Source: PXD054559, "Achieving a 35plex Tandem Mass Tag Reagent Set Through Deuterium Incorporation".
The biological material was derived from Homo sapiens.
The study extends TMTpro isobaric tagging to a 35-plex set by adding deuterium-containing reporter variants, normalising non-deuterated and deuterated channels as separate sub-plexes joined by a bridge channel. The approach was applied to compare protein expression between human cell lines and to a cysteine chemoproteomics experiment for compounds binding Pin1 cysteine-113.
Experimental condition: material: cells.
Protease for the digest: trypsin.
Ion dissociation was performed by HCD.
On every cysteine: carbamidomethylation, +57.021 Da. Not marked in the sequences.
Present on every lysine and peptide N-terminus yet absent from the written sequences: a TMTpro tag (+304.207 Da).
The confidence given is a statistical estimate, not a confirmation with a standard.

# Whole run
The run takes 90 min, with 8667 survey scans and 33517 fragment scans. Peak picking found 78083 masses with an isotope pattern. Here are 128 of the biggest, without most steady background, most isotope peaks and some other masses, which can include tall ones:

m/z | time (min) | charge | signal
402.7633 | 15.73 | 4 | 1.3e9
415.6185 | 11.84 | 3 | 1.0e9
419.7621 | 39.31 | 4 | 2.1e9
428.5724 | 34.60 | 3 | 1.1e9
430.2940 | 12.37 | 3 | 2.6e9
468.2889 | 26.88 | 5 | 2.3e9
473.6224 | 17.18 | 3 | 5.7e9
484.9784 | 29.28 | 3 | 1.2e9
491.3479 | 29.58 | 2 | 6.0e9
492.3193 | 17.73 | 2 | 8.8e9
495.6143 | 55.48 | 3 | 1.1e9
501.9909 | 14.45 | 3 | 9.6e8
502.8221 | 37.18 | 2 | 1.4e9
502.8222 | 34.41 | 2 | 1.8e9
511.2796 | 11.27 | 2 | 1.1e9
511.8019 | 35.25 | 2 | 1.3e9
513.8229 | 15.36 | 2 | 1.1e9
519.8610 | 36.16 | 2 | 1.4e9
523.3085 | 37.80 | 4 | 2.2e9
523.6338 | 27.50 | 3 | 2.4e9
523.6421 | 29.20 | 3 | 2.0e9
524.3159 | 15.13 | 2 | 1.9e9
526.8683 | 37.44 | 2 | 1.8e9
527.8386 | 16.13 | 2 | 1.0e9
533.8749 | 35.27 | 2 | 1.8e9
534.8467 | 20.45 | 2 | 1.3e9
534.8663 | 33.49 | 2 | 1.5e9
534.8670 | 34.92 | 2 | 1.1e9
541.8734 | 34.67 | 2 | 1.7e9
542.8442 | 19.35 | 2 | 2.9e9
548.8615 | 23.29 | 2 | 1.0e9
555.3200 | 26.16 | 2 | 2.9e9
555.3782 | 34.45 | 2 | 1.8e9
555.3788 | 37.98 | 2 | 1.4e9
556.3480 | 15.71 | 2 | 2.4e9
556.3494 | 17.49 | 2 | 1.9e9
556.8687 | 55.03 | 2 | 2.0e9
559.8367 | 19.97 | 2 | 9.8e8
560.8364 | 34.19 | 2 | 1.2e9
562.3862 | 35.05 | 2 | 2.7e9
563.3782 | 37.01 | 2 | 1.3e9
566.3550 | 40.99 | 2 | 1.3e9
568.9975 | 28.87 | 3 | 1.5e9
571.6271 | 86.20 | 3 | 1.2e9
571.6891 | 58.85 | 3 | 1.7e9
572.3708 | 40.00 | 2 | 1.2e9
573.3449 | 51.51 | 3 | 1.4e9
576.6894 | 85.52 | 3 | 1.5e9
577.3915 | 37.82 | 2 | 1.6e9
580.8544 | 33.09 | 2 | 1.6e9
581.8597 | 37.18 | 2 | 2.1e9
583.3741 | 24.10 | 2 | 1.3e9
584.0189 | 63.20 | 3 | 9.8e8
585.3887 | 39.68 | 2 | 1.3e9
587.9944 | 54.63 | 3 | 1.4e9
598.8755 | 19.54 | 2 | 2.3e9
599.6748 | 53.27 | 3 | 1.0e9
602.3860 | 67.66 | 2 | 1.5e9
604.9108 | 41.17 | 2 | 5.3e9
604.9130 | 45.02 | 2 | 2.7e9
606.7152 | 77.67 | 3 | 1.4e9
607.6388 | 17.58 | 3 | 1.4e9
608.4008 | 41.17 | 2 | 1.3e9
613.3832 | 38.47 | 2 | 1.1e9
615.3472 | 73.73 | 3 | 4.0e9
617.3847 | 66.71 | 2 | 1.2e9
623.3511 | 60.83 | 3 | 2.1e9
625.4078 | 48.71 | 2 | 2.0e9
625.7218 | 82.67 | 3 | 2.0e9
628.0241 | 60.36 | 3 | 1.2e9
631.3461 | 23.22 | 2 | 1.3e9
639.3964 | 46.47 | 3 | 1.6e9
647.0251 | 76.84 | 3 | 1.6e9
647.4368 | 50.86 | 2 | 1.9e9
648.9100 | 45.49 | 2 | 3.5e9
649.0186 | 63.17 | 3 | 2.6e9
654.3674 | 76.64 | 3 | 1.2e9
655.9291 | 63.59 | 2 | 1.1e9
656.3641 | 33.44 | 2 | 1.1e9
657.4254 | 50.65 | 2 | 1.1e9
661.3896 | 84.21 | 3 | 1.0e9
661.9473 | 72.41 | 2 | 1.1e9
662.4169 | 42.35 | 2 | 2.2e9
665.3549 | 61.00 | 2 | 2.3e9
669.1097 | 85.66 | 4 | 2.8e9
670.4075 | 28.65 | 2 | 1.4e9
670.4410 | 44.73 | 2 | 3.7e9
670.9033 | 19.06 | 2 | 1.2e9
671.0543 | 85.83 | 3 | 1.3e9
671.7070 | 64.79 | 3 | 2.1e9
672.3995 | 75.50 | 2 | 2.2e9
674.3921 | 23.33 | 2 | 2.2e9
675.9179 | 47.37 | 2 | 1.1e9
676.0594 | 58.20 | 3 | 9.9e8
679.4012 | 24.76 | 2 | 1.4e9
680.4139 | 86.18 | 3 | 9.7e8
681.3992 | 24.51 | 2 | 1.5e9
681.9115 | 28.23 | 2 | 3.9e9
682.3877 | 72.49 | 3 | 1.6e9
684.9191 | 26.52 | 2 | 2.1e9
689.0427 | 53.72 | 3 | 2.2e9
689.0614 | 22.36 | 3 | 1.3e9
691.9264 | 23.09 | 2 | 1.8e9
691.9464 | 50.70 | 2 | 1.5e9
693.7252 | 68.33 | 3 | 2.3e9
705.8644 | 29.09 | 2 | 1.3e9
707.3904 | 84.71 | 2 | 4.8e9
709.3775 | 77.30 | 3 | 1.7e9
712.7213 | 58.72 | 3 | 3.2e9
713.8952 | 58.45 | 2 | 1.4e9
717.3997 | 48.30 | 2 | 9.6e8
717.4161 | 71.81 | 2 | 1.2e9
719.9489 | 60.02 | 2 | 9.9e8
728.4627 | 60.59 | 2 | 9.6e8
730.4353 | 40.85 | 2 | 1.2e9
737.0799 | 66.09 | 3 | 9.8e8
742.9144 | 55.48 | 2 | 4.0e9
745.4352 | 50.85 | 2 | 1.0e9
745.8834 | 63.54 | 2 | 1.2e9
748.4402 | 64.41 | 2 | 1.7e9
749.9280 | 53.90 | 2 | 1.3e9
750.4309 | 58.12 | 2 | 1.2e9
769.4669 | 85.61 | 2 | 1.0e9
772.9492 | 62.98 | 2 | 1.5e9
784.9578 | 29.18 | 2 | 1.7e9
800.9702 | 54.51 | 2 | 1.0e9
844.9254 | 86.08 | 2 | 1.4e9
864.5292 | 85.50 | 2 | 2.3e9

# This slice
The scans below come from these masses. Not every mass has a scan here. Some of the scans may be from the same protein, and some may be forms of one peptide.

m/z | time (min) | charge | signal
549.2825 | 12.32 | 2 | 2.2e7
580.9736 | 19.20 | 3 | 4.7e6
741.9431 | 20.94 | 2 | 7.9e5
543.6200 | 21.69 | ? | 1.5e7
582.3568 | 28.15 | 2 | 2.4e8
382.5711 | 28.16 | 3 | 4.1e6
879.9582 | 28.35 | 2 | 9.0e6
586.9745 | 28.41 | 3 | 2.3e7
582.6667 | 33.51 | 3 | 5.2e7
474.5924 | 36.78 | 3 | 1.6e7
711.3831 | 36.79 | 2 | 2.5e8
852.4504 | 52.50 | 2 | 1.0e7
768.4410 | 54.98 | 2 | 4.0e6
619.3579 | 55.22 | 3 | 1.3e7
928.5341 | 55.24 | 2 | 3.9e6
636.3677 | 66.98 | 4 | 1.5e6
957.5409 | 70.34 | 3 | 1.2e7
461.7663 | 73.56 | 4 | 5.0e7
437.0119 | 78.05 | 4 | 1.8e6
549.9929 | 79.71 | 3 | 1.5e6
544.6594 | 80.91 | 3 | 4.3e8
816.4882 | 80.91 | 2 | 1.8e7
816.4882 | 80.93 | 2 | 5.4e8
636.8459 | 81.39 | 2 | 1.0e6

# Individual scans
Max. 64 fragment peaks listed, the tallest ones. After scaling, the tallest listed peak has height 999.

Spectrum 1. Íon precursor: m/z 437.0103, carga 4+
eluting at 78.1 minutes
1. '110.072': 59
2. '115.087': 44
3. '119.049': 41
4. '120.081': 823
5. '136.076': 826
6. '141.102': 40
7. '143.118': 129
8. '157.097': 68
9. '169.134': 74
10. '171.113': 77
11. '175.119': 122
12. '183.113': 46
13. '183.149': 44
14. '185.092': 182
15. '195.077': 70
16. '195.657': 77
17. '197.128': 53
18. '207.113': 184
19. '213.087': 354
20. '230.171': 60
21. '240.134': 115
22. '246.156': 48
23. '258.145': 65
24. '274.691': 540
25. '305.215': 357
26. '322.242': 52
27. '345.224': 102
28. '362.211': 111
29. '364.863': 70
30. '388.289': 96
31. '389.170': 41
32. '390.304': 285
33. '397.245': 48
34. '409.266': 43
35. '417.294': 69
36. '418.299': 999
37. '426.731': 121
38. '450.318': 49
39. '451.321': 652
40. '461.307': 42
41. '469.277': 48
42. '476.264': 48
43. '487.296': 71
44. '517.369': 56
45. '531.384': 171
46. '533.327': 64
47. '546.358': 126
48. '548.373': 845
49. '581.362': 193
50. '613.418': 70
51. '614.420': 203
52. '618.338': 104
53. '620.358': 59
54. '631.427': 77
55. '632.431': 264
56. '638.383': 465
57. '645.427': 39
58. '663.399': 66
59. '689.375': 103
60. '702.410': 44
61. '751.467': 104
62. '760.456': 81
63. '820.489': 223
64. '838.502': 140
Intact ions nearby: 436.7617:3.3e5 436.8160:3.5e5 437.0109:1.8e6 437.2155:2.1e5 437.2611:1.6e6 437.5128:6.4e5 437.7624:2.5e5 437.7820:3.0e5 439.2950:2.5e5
Interpreted peaks:
451.32  y1
548.37  y2
274.69  y2++
663.40  y3
760.46  y4
418.30  b1
581.36  b2
638.38  b3
751.47  b4
838.50  b5
820.49  b5-H2O
390.30  a1
143.12  int. GI-CO
171.11  int. GI
185.09  int. PD-CO
213.09  int. PD
240.13  int. GIS-H2O
258.15  int. GIS
120.08  imm(F)
136.08  imm(Y)
305.22  whole tag
Candidates:
- IYGISFPDPK - 99%
Protein: Threonine--tRNA ligase 1, cytoplasmic (TARS1, P26639)

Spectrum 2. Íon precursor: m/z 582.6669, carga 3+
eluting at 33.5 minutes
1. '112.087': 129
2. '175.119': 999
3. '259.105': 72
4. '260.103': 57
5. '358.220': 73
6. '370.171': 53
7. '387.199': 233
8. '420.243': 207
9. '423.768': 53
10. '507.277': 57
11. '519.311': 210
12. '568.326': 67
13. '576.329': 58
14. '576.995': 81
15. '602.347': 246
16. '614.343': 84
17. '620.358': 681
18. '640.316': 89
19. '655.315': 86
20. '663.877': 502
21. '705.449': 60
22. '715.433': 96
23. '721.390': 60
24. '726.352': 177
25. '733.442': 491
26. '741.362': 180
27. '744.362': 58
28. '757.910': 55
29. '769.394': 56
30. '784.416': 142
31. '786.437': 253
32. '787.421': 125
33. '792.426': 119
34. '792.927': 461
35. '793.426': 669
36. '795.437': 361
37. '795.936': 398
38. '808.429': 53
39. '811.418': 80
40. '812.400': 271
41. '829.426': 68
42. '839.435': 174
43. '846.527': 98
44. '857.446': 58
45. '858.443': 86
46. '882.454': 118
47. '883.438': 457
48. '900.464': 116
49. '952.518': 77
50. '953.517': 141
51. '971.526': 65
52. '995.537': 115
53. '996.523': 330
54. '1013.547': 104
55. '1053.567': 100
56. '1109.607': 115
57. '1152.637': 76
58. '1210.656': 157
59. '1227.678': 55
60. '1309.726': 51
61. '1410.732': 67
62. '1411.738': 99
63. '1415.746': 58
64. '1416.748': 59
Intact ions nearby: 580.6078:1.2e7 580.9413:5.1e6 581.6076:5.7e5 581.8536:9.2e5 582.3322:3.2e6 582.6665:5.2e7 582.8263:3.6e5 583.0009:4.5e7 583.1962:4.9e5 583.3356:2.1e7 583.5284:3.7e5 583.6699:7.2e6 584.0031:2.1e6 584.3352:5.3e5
Interpreted peaks:
175.12  y1
387.20  y3
829.43  y7
900.46  y8
1013.55  y9
507.28  y9++
1227.68  y11
614.34  y11++
663.88  y12++
420.24  b1
519.31  b2
620.36  b3
733.44  b4
846.53  b5
786.44  b12++
370.17  y3-NH3
640.32  y5-NH3
741.36  y6-NH3
811.42  y7-H2O
812.40  y7-NH3
882.45  y8-H2O
883.44  y8-NH3
995.54  y9-H2O
996.52  y9-NH3
1109.61  y10-NH3
1210.66  y11-NH3
1309.73  y12-NH3
602.35  b3-H2O
715.43  b4-H2O
705.45  a4
577.00  precursor-NH3+++
112.09  imm(R-NH3)
Candidates:
- DVTILAATNRPDR - 99%
Protein: ATPase family gene 2 protein homolog A (AFG2A, Q8NB90)

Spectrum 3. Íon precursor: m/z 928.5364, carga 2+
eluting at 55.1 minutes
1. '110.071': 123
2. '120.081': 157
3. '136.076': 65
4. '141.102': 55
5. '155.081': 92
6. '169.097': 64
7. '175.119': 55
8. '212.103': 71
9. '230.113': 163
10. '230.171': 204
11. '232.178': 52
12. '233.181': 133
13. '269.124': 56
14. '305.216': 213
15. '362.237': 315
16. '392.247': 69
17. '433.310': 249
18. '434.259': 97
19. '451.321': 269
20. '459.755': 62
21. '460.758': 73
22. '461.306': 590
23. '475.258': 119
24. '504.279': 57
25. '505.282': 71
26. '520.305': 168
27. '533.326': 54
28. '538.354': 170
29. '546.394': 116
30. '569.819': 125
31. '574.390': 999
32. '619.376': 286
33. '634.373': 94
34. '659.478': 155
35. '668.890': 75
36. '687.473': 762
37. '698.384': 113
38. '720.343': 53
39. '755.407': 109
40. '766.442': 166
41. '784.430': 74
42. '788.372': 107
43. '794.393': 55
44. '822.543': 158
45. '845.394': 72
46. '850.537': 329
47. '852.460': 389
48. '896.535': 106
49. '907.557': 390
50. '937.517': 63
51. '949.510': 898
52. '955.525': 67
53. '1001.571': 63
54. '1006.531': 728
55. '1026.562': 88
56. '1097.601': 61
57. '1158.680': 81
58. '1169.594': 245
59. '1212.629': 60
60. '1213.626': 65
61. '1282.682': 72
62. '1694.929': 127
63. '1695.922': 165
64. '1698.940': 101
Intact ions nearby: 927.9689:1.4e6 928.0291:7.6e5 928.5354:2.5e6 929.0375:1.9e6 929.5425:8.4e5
Interpreted peaks:
451.32  y1
538.35  y2
698.38  y3
755.41  y4
852.46  y5
949.51  y6
475.26  y6++
1006.53  y7
1169.59  y8
1282.68  y9
362.24  b1
461.31  b2
574.39  b3
687.47  b4
850.54  b5
907.56  b6
1158.68  b9
433.31  a2
546.39  a3
659.48  a4
822.54  a5
155.08  int. GP
136.08  imm(Y)
305.22  whole tag
Candidates:
- GVLLYGPPGCSK - 99%
Protein: ATPase family gene 2 protein homolog A (AFG2A, Q8NB90)

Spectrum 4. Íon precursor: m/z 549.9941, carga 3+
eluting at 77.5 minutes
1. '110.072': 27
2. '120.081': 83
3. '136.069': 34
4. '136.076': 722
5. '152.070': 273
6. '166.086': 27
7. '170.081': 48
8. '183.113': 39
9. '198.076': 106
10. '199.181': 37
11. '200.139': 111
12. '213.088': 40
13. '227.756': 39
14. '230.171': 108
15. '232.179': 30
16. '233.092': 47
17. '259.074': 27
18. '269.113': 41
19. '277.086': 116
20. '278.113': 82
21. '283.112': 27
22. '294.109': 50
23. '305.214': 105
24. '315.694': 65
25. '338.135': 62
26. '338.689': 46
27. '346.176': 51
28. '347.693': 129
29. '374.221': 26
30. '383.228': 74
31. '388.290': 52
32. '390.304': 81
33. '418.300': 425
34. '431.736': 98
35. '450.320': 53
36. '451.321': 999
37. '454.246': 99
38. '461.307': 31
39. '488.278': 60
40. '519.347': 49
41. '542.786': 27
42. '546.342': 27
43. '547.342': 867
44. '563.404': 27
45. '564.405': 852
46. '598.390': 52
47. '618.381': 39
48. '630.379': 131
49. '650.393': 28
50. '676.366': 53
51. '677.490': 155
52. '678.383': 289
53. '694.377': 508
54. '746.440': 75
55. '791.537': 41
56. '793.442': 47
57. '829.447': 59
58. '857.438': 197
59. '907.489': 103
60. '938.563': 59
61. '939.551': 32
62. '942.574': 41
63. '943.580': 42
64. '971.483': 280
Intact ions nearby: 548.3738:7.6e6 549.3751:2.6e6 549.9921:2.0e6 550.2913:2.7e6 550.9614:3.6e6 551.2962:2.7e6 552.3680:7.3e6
Interpreted peaks:
451.32  y1
564.41  y2
677.49  y3
791.54  y4
418.30  b1
547.34  b2
694.38  b3
857.44  b4
971.48  b5
630.38  b3-CH4SO
676.37  b3-H2O
793.44  b4-CH4SO
907.49  b5-CH4SO
390.30  a1
519.35  a2
829.45  a4
259.07  int. EM[+15.9949]-H2O
277.09  int. EM[+15.9949]
278.11  int. YN
136.08  imm(Y)
305.21  whole tag
Candidates:
- LEM[+15.9949]YNILK - 99%
Protein: Threonine--tRNA ligase 1, cytoplasmic (TARS1, P26639)

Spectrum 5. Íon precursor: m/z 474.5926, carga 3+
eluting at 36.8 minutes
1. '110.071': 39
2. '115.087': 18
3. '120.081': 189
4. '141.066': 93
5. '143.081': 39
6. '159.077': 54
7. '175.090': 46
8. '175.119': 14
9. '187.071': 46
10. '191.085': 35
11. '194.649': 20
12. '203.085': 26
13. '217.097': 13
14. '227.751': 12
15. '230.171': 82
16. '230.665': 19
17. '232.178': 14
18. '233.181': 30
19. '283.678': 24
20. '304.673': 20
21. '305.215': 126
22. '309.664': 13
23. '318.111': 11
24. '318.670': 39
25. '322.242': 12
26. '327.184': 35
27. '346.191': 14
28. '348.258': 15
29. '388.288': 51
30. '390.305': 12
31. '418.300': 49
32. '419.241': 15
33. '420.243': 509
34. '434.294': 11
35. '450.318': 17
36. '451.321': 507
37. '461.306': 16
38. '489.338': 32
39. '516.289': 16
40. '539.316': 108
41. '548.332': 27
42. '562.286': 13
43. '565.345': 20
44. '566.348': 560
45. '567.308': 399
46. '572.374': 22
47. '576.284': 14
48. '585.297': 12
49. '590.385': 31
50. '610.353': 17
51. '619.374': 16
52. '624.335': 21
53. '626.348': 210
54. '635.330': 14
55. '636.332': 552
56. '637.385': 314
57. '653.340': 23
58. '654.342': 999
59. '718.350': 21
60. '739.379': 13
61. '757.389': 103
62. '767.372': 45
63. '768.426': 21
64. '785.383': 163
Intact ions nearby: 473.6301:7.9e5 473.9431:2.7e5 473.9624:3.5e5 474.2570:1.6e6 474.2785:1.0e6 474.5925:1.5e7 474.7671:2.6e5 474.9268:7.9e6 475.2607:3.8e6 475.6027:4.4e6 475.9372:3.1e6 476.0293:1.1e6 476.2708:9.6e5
Interpreted peaks:
451.32  y1
566.35  y2
283.68  y2++
637.39  y3
768.43  y4
420.24  b1
567.31  b2
654.34  b3
785.38  b4
434.29  y1-NH3
548.33  y2-H2O
619.37  y3-H2O
636.33  b3-H2O
767.37  b4-H2O
539.32  a2
626.35  a3
757.39  a4
159.08  int. AD-CO
175.09  int. MA-CO
187.07  int. AD
203.09  int. MA
318.11  int. MAD
120.08  imm(F)
305.22  whole tag
Candidates:
- DFSMADK - 99%
Protein: Coatomer subunit beta' (COPB2, P35606)

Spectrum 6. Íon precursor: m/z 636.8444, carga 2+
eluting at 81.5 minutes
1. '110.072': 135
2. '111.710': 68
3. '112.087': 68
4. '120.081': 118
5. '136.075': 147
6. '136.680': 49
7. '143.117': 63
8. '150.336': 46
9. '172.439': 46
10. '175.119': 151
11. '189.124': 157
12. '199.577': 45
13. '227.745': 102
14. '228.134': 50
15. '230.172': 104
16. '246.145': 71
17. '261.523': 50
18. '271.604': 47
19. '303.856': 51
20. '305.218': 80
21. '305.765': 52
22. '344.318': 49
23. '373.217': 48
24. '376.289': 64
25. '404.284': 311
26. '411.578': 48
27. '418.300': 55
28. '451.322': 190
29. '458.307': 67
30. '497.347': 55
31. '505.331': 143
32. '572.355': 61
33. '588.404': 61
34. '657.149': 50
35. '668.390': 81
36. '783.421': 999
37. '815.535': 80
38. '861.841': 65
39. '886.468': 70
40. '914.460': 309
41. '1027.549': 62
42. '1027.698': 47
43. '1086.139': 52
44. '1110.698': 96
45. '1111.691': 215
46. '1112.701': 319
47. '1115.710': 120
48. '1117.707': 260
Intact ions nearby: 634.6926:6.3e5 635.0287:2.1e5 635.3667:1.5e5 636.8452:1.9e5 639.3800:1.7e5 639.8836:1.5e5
Interpreted peaks:
189.12  y2
246.15  y3
404.28  b1
505.33  b2
668.39  b3
783.42  b4
914.46  b5
1027.55  b6
228.13  y3-H2O
376.29  a1
886.47  a5
136.08  imm(Y)
Candidates:
- VTYDMIGGL - 99%
Protein: ATPase family gene 2 protein homolog A (AFG2A, Q8NB90)

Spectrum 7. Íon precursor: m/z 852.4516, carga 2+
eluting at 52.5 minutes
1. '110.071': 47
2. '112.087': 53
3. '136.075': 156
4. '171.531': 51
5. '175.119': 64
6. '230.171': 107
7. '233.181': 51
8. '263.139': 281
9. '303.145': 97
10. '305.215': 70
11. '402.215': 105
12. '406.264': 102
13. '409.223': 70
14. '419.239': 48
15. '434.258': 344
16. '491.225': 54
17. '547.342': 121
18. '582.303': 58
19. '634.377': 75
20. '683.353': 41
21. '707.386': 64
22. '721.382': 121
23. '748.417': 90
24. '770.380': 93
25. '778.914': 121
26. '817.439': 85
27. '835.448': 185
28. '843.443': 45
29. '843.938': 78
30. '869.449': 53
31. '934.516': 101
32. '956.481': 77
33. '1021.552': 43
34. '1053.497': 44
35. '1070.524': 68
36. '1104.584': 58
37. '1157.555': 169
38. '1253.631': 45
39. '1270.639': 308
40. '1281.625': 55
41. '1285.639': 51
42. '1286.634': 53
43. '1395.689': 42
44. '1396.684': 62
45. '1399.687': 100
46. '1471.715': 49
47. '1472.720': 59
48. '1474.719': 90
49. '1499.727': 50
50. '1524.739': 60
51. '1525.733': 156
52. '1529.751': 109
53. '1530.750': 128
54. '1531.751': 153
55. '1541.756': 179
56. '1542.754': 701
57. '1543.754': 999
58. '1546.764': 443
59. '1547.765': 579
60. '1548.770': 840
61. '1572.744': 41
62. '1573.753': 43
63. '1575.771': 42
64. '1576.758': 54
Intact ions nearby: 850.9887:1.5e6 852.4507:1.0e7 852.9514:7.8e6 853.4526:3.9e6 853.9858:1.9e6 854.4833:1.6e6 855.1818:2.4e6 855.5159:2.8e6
Interpreted peaks:
263.14  y2
419.24  y3
582.30  y4
683.35  y5
770.38  y6
869.45  y7
956.48  y8
1070.52  y9
1157.56  y10
1270.64  y11
434.26  b1
547.34  b2
634.38  b3
748.42  b4
835.45  b5
934.52  b6
1021.55  b7
721.38  b10++
402.22  y3-NH3
1053.50  y9-NH3
817.44  b5-H2O
1104.58  b8-H2O
406.26  a1
843.44  precursor-H2O++
843.94  precursor-NH3++
112.09  imm(R-NH3)
136.08  imm(Y)
305.22  whole tag
Candidates:
- ELSNSVSTYRPF - 99%
Protein: Regulation of nuclear pre-mRNA domain-containing protein 2 (RPRD2, Q5VT52)

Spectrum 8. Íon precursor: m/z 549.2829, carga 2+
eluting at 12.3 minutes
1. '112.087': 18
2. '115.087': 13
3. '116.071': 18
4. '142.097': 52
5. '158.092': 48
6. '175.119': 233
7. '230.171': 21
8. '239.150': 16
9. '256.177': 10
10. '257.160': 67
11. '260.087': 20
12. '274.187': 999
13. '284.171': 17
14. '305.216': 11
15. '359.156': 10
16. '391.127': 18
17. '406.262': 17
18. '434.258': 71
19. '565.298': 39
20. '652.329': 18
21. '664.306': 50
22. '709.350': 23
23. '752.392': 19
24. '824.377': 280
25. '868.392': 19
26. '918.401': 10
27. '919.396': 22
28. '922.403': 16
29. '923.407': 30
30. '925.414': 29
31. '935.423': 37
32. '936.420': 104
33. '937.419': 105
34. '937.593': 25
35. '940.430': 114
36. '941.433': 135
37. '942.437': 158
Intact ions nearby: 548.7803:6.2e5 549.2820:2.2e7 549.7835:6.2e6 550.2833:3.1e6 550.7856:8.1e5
Interpreted peaks:
175.12  y1
274.19  y2
664.31  y6
434.26  b1
565.30  b2
652.33  b3
709.35  b4
824.38  b5
158.09  y1-NH3
256.18  y2-H2O
257.16  y2-NH3
406.26  a1
260.09  int. SGD
359.16  int. SGDV
391.13  int. MSGD
112.09  imm(R-NH3)
305.22  whole tag
Candidates:
- EMSGDVR - 99%
Protein: Annexin A6 (ANXA6, P08133)

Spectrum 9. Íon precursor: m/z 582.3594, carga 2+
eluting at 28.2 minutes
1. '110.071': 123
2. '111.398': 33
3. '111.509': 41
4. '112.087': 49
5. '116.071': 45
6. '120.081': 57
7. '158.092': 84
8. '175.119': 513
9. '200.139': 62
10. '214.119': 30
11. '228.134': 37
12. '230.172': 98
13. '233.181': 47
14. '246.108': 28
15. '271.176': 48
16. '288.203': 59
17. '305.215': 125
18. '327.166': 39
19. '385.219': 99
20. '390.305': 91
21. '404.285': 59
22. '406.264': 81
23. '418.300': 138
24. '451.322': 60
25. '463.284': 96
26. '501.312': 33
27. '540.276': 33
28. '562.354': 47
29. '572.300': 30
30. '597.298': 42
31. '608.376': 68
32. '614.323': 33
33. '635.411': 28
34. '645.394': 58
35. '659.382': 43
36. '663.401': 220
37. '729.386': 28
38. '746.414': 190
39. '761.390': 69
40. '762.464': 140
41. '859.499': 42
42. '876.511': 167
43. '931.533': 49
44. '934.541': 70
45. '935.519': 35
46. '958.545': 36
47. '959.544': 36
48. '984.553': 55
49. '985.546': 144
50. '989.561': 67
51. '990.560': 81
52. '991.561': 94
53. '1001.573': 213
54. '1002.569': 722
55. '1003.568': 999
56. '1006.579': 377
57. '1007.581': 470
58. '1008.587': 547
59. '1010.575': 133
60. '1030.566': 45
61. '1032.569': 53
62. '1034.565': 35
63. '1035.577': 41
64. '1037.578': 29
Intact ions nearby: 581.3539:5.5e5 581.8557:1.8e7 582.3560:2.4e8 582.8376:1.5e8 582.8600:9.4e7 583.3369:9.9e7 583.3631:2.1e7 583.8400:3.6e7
Interpreted peaks:
175.12  y1
288.20  y2
501.31  y4
659.38  y6
746.41  y7
418.30  b1
562.35  b3
663.40  b4
762.46  b5
876.51  b6
158.09  y1-NH3
271.18  y2-NH3
385.22  y3-NH3
729.39  y7-NH3
645.39  b4-H2O
390.31  a1
246.11  int. SGT
112.09  imm(R-NH3)
305.22  whole tag
Candidates:
- ISGTVNIR - 99%
Protein: Threonine--tRNA ligase 1, cytoplasmic (TARS1, P26639)
Likely also present: VFGPGVER/2 at m/z 582.84, with b3 608.38, y6 614.32, y7 761.39, b7 990.56

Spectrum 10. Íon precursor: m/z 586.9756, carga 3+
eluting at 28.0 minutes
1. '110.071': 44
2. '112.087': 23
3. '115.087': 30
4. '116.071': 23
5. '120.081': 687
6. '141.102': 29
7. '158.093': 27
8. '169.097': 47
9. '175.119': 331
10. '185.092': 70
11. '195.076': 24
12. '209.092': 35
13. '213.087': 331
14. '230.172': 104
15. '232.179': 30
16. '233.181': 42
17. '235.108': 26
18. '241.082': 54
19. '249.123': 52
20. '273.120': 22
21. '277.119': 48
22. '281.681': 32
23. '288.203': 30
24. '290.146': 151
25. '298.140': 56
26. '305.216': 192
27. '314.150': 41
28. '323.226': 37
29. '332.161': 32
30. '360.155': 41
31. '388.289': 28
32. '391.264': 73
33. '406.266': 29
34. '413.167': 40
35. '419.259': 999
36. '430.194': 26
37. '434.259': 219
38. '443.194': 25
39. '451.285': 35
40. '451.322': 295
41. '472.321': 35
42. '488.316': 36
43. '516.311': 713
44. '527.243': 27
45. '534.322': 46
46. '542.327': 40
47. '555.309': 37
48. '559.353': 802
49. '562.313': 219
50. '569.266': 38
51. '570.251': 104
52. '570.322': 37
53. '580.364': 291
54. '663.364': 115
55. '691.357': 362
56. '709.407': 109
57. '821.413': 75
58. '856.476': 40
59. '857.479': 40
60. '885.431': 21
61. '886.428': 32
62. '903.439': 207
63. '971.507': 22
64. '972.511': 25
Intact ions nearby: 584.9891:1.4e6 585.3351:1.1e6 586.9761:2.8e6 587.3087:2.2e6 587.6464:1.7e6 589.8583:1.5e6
Interpreted peaks:
451.32  y1
580.36  y2
709.41  y3
856.48  y4
971.51  y5
434.26  b1
562.31  b2
691.36  b3
903.44  b5
281.68  y2-H2O++
885.43  b5-H2O
406.27  a1
534.32  a2
663.36  a3
360.16  int. PDF
120.08  imm(F)
305.22  whole tag
857.48  y4 iso1
972.51  y5 iso1
Candidates:
- EQEPDFEEK - 99%
Protein: Zinc finger CCCH domain-containing protein 18 (ZC3H18, Q86VM9)

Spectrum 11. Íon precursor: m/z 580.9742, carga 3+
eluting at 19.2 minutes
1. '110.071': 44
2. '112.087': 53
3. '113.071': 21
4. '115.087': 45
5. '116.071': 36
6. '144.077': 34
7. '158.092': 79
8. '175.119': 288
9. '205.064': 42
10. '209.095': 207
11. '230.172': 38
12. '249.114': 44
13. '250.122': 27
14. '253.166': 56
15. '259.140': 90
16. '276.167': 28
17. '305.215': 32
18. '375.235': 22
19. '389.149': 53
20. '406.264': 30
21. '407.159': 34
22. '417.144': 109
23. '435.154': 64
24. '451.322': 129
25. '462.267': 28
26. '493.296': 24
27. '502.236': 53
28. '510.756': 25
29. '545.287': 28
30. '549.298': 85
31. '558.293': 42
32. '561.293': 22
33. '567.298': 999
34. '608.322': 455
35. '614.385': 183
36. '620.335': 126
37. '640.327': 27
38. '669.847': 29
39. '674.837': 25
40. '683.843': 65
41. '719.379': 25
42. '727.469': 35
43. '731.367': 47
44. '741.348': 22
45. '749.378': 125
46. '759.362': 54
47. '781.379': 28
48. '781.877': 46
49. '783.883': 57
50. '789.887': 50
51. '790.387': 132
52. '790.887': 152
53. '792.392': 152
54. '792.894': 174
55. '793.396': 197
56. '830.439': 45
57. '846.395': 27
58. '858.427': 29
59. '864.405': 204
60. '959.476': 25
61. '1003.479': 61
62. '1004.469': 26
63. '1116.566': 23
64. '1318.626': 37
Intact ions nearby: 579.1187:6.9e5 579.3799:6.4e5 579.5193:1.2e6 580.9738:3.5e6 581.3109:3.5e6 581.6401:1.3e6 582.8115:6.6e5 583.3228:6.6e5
Interpreted peaks:
175.12  y1
276.17  y2
375.24  y3
462.27  y4
549.30  y5
620.34  y6
749.38  y7
864.41  y8
510.76  y9++
567.30  y10++
406.26  b1
493.30  b2
608.32  b3
561.29  b7++
640.33  b9++
683.84  b10++
158.09  y1-NH3
259.14  y2-NH3
731.37  y7-H2O
846.40  y8-H2O
1003.48  y9-NH3
1116.57  y10-NH3
558.29  y10-H2O++
1318.63  y12-NH3
674.84  b10-H2O++
112.09  imm(R-NH3)
305.22  whole tag
Candidates:
- TSDLRDEASSVTR - 99%
Protein: Zinc finger CCCH domain-containing protein 18 (ZC3H18, Q86VM9)

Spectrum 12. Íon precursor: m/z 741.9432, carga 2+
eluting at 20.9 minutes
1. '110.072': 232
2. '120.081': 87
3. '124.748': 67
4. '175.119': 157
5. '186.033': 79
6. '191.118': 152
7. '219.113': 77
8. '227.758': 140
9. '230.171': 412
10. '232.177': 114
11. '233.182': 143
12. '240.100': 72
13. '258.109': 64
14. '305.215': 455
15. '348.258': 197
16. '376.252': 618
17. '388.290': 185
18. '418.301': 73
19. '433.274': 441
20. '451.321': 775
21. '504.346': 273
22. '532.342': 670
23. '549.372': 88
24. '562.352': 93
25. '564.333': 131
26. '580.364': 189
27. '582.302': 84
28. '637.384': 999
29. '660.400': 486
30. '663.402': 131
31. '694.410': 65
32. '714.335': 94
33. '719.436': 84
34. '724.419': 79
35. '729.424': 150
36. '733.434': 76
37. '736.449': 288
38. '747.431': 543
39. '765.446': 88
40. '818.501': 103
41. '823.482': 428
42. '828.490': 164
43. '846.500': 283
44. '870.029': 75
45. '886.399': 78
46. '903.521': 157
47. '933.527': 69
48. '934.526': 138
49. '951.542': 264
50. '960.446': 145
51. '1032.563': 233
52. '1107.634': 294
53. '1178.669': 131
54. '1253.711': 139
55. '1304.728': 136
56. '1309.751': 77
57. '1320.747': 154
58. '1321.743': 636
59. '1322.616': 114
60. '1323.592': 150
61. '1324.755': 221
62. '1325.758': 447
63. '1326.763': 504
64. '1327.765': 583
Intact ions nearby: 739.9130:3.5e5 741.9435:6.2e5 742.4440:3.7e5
Interpreted peaks:
451.32  y1
580.36  y2
637.38  y3
736.45  y4
823.48  y5
951.54  y6
1107.63  y8
376.25  b1
433.27  b2
532.34  b3
660.40  b4
747.43  b5
846.50  b6
903.52  b7
1032.56  b8
562.35  y2-H2O
933.53  y6-H2O
729.42  b5-H2O
828.49  b6-H2O
348.26  a1
504.35  a3
719.44  a5
818.50  a6
733.43  precursor-NH3++
305.22  whole tag
Candidates:
- AGVQSVGEK - 99%
Protein: Zinc finger CCCH domain-containing protein 18 (ZC3H18, Q86VM9)

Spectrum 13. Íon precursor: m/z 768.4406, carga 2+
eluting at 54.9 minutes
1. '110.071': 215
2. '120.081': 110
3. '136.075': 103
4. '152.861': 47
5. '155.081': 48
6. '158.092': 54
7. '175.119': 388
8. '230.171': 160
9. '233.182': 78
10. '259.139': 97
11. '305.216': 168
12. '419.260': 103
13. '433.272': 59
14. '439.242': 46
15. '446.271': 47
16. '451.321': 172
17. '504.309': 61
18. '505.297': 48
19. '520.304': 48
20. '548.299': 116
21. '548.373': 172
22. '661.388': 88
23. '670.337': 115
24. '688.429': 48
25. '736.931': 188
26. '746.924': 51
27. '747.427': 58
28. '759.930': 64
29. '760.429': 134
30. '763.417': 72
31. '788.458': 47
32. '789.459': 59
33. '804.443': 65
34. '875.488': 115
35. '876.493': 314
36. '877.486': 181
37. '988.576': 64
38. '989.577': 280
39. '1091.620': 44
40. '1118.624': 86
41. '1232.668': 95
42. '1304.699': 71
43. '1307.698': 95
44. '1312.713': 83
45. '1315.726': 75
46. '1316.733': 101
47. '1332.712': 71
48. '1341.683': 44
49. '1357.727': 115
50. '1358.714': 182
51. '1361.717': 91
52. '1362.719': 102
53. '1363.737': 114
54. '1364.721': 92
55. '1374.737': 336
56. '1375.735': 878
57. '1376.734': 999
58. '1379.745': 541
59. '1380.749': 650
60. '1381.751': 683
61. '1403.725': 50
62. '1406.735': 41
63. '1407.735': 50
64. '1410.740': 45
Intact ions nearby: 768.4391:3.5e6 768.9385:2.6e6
Interpreted peaks:
175.12  y1
446.27  y4
788.46  y8
875.49  y9
988.58  y10
419.26  b1
548.30  b2
661.39  b3
989.58  b7
158.09  y1-NH3
259.14  y2-NH3
520.30  a2
759.93  precursor-NH3++
305.22  whole tag
Candidates:
- NELSGALTGLTR - 99%
Protein: Threonine--tRNA ligase 1, cytoplasmic (TARS1, P26639)

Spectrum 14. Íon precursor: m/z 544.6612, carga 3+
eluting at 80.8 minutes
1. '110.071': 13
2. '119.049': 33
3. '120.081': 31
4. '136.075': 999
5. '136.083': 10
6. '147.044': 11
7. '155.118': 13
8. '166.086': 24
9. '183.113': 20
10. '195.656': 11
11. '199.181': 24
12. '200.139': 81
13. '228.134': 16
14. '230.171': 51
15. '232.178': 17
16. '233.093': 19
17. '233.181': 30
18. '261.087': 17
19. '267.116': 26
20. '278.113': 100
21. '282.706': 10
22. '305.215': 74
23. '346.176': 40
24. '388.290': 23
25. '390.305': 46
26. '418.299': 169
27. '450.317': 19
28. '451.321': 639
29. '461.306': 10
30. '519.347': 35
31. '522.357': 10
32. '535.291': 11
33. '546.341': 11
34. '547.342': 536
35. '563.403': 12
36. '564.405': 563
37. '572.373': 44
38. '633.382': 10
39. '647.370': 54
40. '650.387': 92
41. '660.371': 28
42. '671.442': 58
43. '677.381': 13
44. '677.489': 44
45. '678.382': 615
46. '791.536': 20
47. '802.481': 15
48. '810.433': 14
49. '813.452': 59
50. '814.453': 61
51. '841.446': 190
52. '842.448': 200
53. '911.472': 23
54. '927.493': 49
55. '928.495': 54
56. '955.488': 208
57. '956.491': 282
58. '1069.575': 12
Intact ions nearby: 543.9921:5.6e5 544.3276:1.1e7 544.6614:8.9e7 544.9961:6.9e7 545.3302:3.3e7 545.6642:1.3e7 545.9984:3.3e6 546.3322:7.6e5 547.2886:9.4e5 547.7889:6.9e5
Compared with scan 4, the neutral mass is about 16.00 Da lighter. The peaks in common include that scan's b1, b2, y1, y2, y3 and y4. Moved by the same mass: that scan's b3 to 678.38, b4 to 841.45, b5 to 955.49.
Interpreted peaks:
451.32  y1
564.41  y2
282.71  y2++
677.49  y3
791.54  y4
418.30  b1
547.34  b2
678.38  b3
841.45  b4
955.49  b5
660.37  b3-H2O
390.31  a1
519.35  a2
650.39  a3
813.45  a4
927.49  a5
200.14  int. NI-CO
228.13  int. NI
278.11  int. YN
136.08  imm(Y)
305.22  whole tag
814.45  a4 iso1
842.45  b4 iso1
928.50  a5 iso1
Candidates:
- LEMYNILK - 99%
Protein: Threonine--tRNA ligase 1, cytoplasmic (TARS1, P26639)

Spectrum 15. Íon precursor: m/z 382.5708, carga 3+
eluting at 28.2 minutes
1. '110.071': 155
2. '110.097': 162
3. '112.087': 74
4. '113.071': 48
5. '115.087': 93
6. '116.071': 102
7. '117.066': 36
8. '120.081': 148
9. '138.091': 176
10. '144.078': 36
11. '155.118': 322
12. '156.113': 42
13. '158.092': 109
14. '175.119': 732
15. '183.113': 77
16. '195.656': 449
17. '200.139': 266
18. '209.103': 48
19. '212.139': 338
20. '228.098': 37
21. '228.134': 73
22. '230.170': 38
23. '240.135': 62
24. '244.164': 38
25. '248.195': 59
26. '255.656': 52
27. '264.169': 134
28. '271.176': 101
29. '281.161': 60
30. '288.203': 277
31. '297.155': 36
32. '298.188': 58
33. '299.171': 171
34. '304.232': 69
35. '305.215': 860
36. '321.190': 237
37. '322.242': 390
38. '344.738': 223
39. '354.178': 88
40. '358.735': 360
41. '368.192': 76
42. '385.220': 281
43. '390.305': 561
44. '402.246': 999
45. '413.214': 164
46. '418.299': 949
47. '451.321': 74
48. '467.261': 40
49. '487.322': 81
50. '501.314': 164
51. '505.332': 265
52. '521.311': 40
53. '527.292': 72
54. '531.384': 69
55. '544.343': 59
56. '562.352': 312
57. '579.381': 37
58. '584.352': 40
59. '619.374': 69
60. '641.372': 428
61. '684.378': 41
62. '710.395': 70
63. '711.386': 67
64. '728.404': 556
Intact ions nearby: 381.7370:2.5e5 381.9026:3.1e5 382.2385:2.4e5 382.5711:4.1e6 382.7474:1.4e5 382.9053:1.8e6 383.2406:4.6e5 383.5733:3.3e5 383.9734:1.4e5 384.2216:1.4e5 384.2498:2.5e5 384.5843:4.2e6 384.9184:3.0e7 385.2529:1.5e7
Compared with scan 9, the neutral mass is about 18.01 Da lighter. The peaks in common include that scan's b1, b3, y1, y2 and y4. Moved by the same mass: scan 9's y6 to 641.37, y7 to 728.40.
Interpreted peaks:
175.12  y1
288.20  y2
402.25  y3
501.31  y4
584.35  y5
641.37  y6
321.19  y6++
728.40  y7
418.30  b1
505.33  b2
562.35  b3
158.09  y1-NH3
271.18  y2-NH3
385.22  y3-NH3
710.40  y7-H2O
487.32  b2-H2O
544.34  b3-H2O
390.31  a1
155.12  int. T[-18.0106]V-CO
183.11  int. T[-18.0106]V
200.14  int. NI-CO
228.10  int. SGT[-18.0106]
228.13  int. NI
240.14  int. GT[-18.0106]V
297.16  int. T[-18.0106]VN
354.18  int. GT[-18.0106]VN
112.09  imm(R-NH3)
305.22  whole tag
Candidates:
- ISGT[-18.0106]VNIR - 90%
Protein: Threonine--tRNA ligase 1, cytoplasmic (TARS1, P26639)

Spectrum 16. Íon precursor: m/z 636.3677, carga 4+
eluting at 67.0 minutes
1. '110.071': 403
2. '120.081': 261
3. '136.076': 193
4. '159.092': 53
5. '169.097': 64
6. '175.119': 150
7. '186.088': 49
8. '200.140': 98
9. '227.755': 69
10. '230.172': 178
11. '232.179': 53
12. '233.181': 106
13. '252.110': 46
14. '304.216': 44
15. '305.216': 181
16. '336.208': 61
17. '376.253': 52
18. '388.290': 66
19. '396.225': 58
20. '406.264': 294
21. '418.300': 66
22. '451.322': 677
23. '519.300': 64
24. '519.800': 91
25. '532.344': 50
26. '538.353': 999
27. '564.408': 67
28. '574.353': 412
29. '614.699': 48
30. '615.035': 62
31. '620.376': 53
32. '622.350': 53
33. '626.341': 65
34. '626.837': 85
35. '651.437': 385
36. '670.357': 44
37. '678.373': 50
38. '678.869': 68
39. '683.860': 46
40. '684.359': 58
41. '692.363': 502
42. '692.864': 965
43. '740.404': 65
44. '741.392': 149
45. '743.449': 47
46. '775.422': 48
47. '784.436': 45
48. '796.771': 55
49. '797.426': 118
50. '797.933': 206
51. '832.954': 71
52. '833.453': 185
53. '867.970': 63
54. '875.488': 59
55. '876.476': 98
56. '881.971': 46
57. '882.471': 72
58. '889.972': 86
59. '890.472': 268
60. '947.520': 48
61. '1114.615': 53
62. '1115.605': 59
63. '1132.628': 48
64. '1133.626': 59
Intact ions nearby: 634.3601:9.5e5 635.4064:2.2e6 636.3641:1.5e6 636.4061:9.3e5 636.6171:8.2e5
Interpreted peaks:
451.32  y1
538.35  y2
651.44  y3
406.26  b1
574.35  b3
1132.63  b9
692.36  b11++
797.43  b13++
832.95  b14++
889.97  b15++
1114.62  b9-H2O
626.34  b10-H2O++
683.86  b11-NH3++
169.10  int. PA
186.09  int. AN
252.11  int. HN
396.23  int. NPLA
110.07  imm(H)
305.22  whole tag
626.84  b10-H2O++ iso1
684.36  b11-NH3++ iso1
797.93  b13++ iso1
1133.63  b9 iso1
Candidates:
- TPAPATTTSHNPLANILSK - 99%
Protein: Regulation of nuclear pre-mRNA domain-containing protein 2 (RPRD2, Q5VT52)

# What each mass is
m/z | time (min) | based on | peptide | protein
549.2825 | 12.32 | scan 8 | EMSGDVR | ANXA6
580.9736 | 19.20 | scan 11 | TSDLRDEASSVTR | ZC3H18
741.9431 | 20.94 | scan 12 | AGVQSVGEK | ZC3H18
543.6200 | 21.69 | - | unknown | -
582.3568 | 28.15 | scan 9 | ISGTVNIR | TARS1
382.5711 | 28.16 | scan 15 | ISGT[-18.0106]VNIR | TARS1
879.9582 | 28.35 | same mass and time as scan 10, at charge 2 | EQEPDFEEK | ZC3H18
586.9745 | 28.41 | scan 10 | EQEPDFEEK | ZC3H18
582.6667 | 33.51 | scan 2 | DVTILAATNRPDR | AFG2A
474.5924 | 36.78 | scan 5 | DFSMADK | COPB2
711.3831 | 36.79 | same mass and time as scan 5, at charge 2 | DFSMADK | COPB2
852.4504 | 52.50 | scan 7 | ELSNSVSTYRPF | RPRD2
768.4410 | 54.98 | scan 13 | NELSGALTGLTR | TARS1
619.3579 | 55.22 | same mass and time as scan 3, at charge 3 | GVLLYGPPGCSK | AFG2A
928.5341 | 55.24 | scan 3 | GVLLYGPPGCSK | AFG2A
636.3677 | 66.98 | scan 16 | TPAPATTTSHNPLANILSK | RPRD2
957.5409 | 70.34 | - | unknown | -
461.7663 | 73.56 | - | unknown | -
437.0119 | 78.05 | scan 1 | IYGISFPDPK | TARS1
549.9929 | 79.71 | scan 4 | LEM[+15.9949]YNILK | TARS1
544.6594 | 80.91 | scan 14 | LEMYNILK | TARS1
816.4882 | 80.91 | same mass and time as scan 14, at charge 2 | LEMYNILK | TARS1
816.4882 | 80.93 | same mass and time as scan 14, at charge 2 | LEMYNILK | TARS1
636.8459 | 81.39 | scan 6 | VTYDMIGGL | AFG2A

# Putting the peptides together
- Scans 1, 4, 9, 13, 14 and 15: 4 peptides of Threonine--tRNA ligase 1, cytoplasmic (TARS1, P26639). These scans cover residues 58-65, 297-306, 443-454 and 682-689 of its 723 residues.
- Scans 2, 3 and 6: 3 peptides of ATPase family gene 2 protein homolog A (AFG2A, Q8NB90). These scans cover residues 350-358, 663-674 and 765-777 of its 893 residues.
- Scans 7 and 16: 2 peptides of Regulation of nuclear pre-mRNA domain-containing protein 2 (RPRD2, Q5VT52). These scans cover residues 495-513 and 781-792 of its 1461 residues.
- Scans 10, 11 and 12: 3 peptides of Zinc finger CCCH domain-containing protein 18 (ZC3H18, Q86VM9). These scans cover residues 109-121, 169-177 and 320-328 of its 953 residues.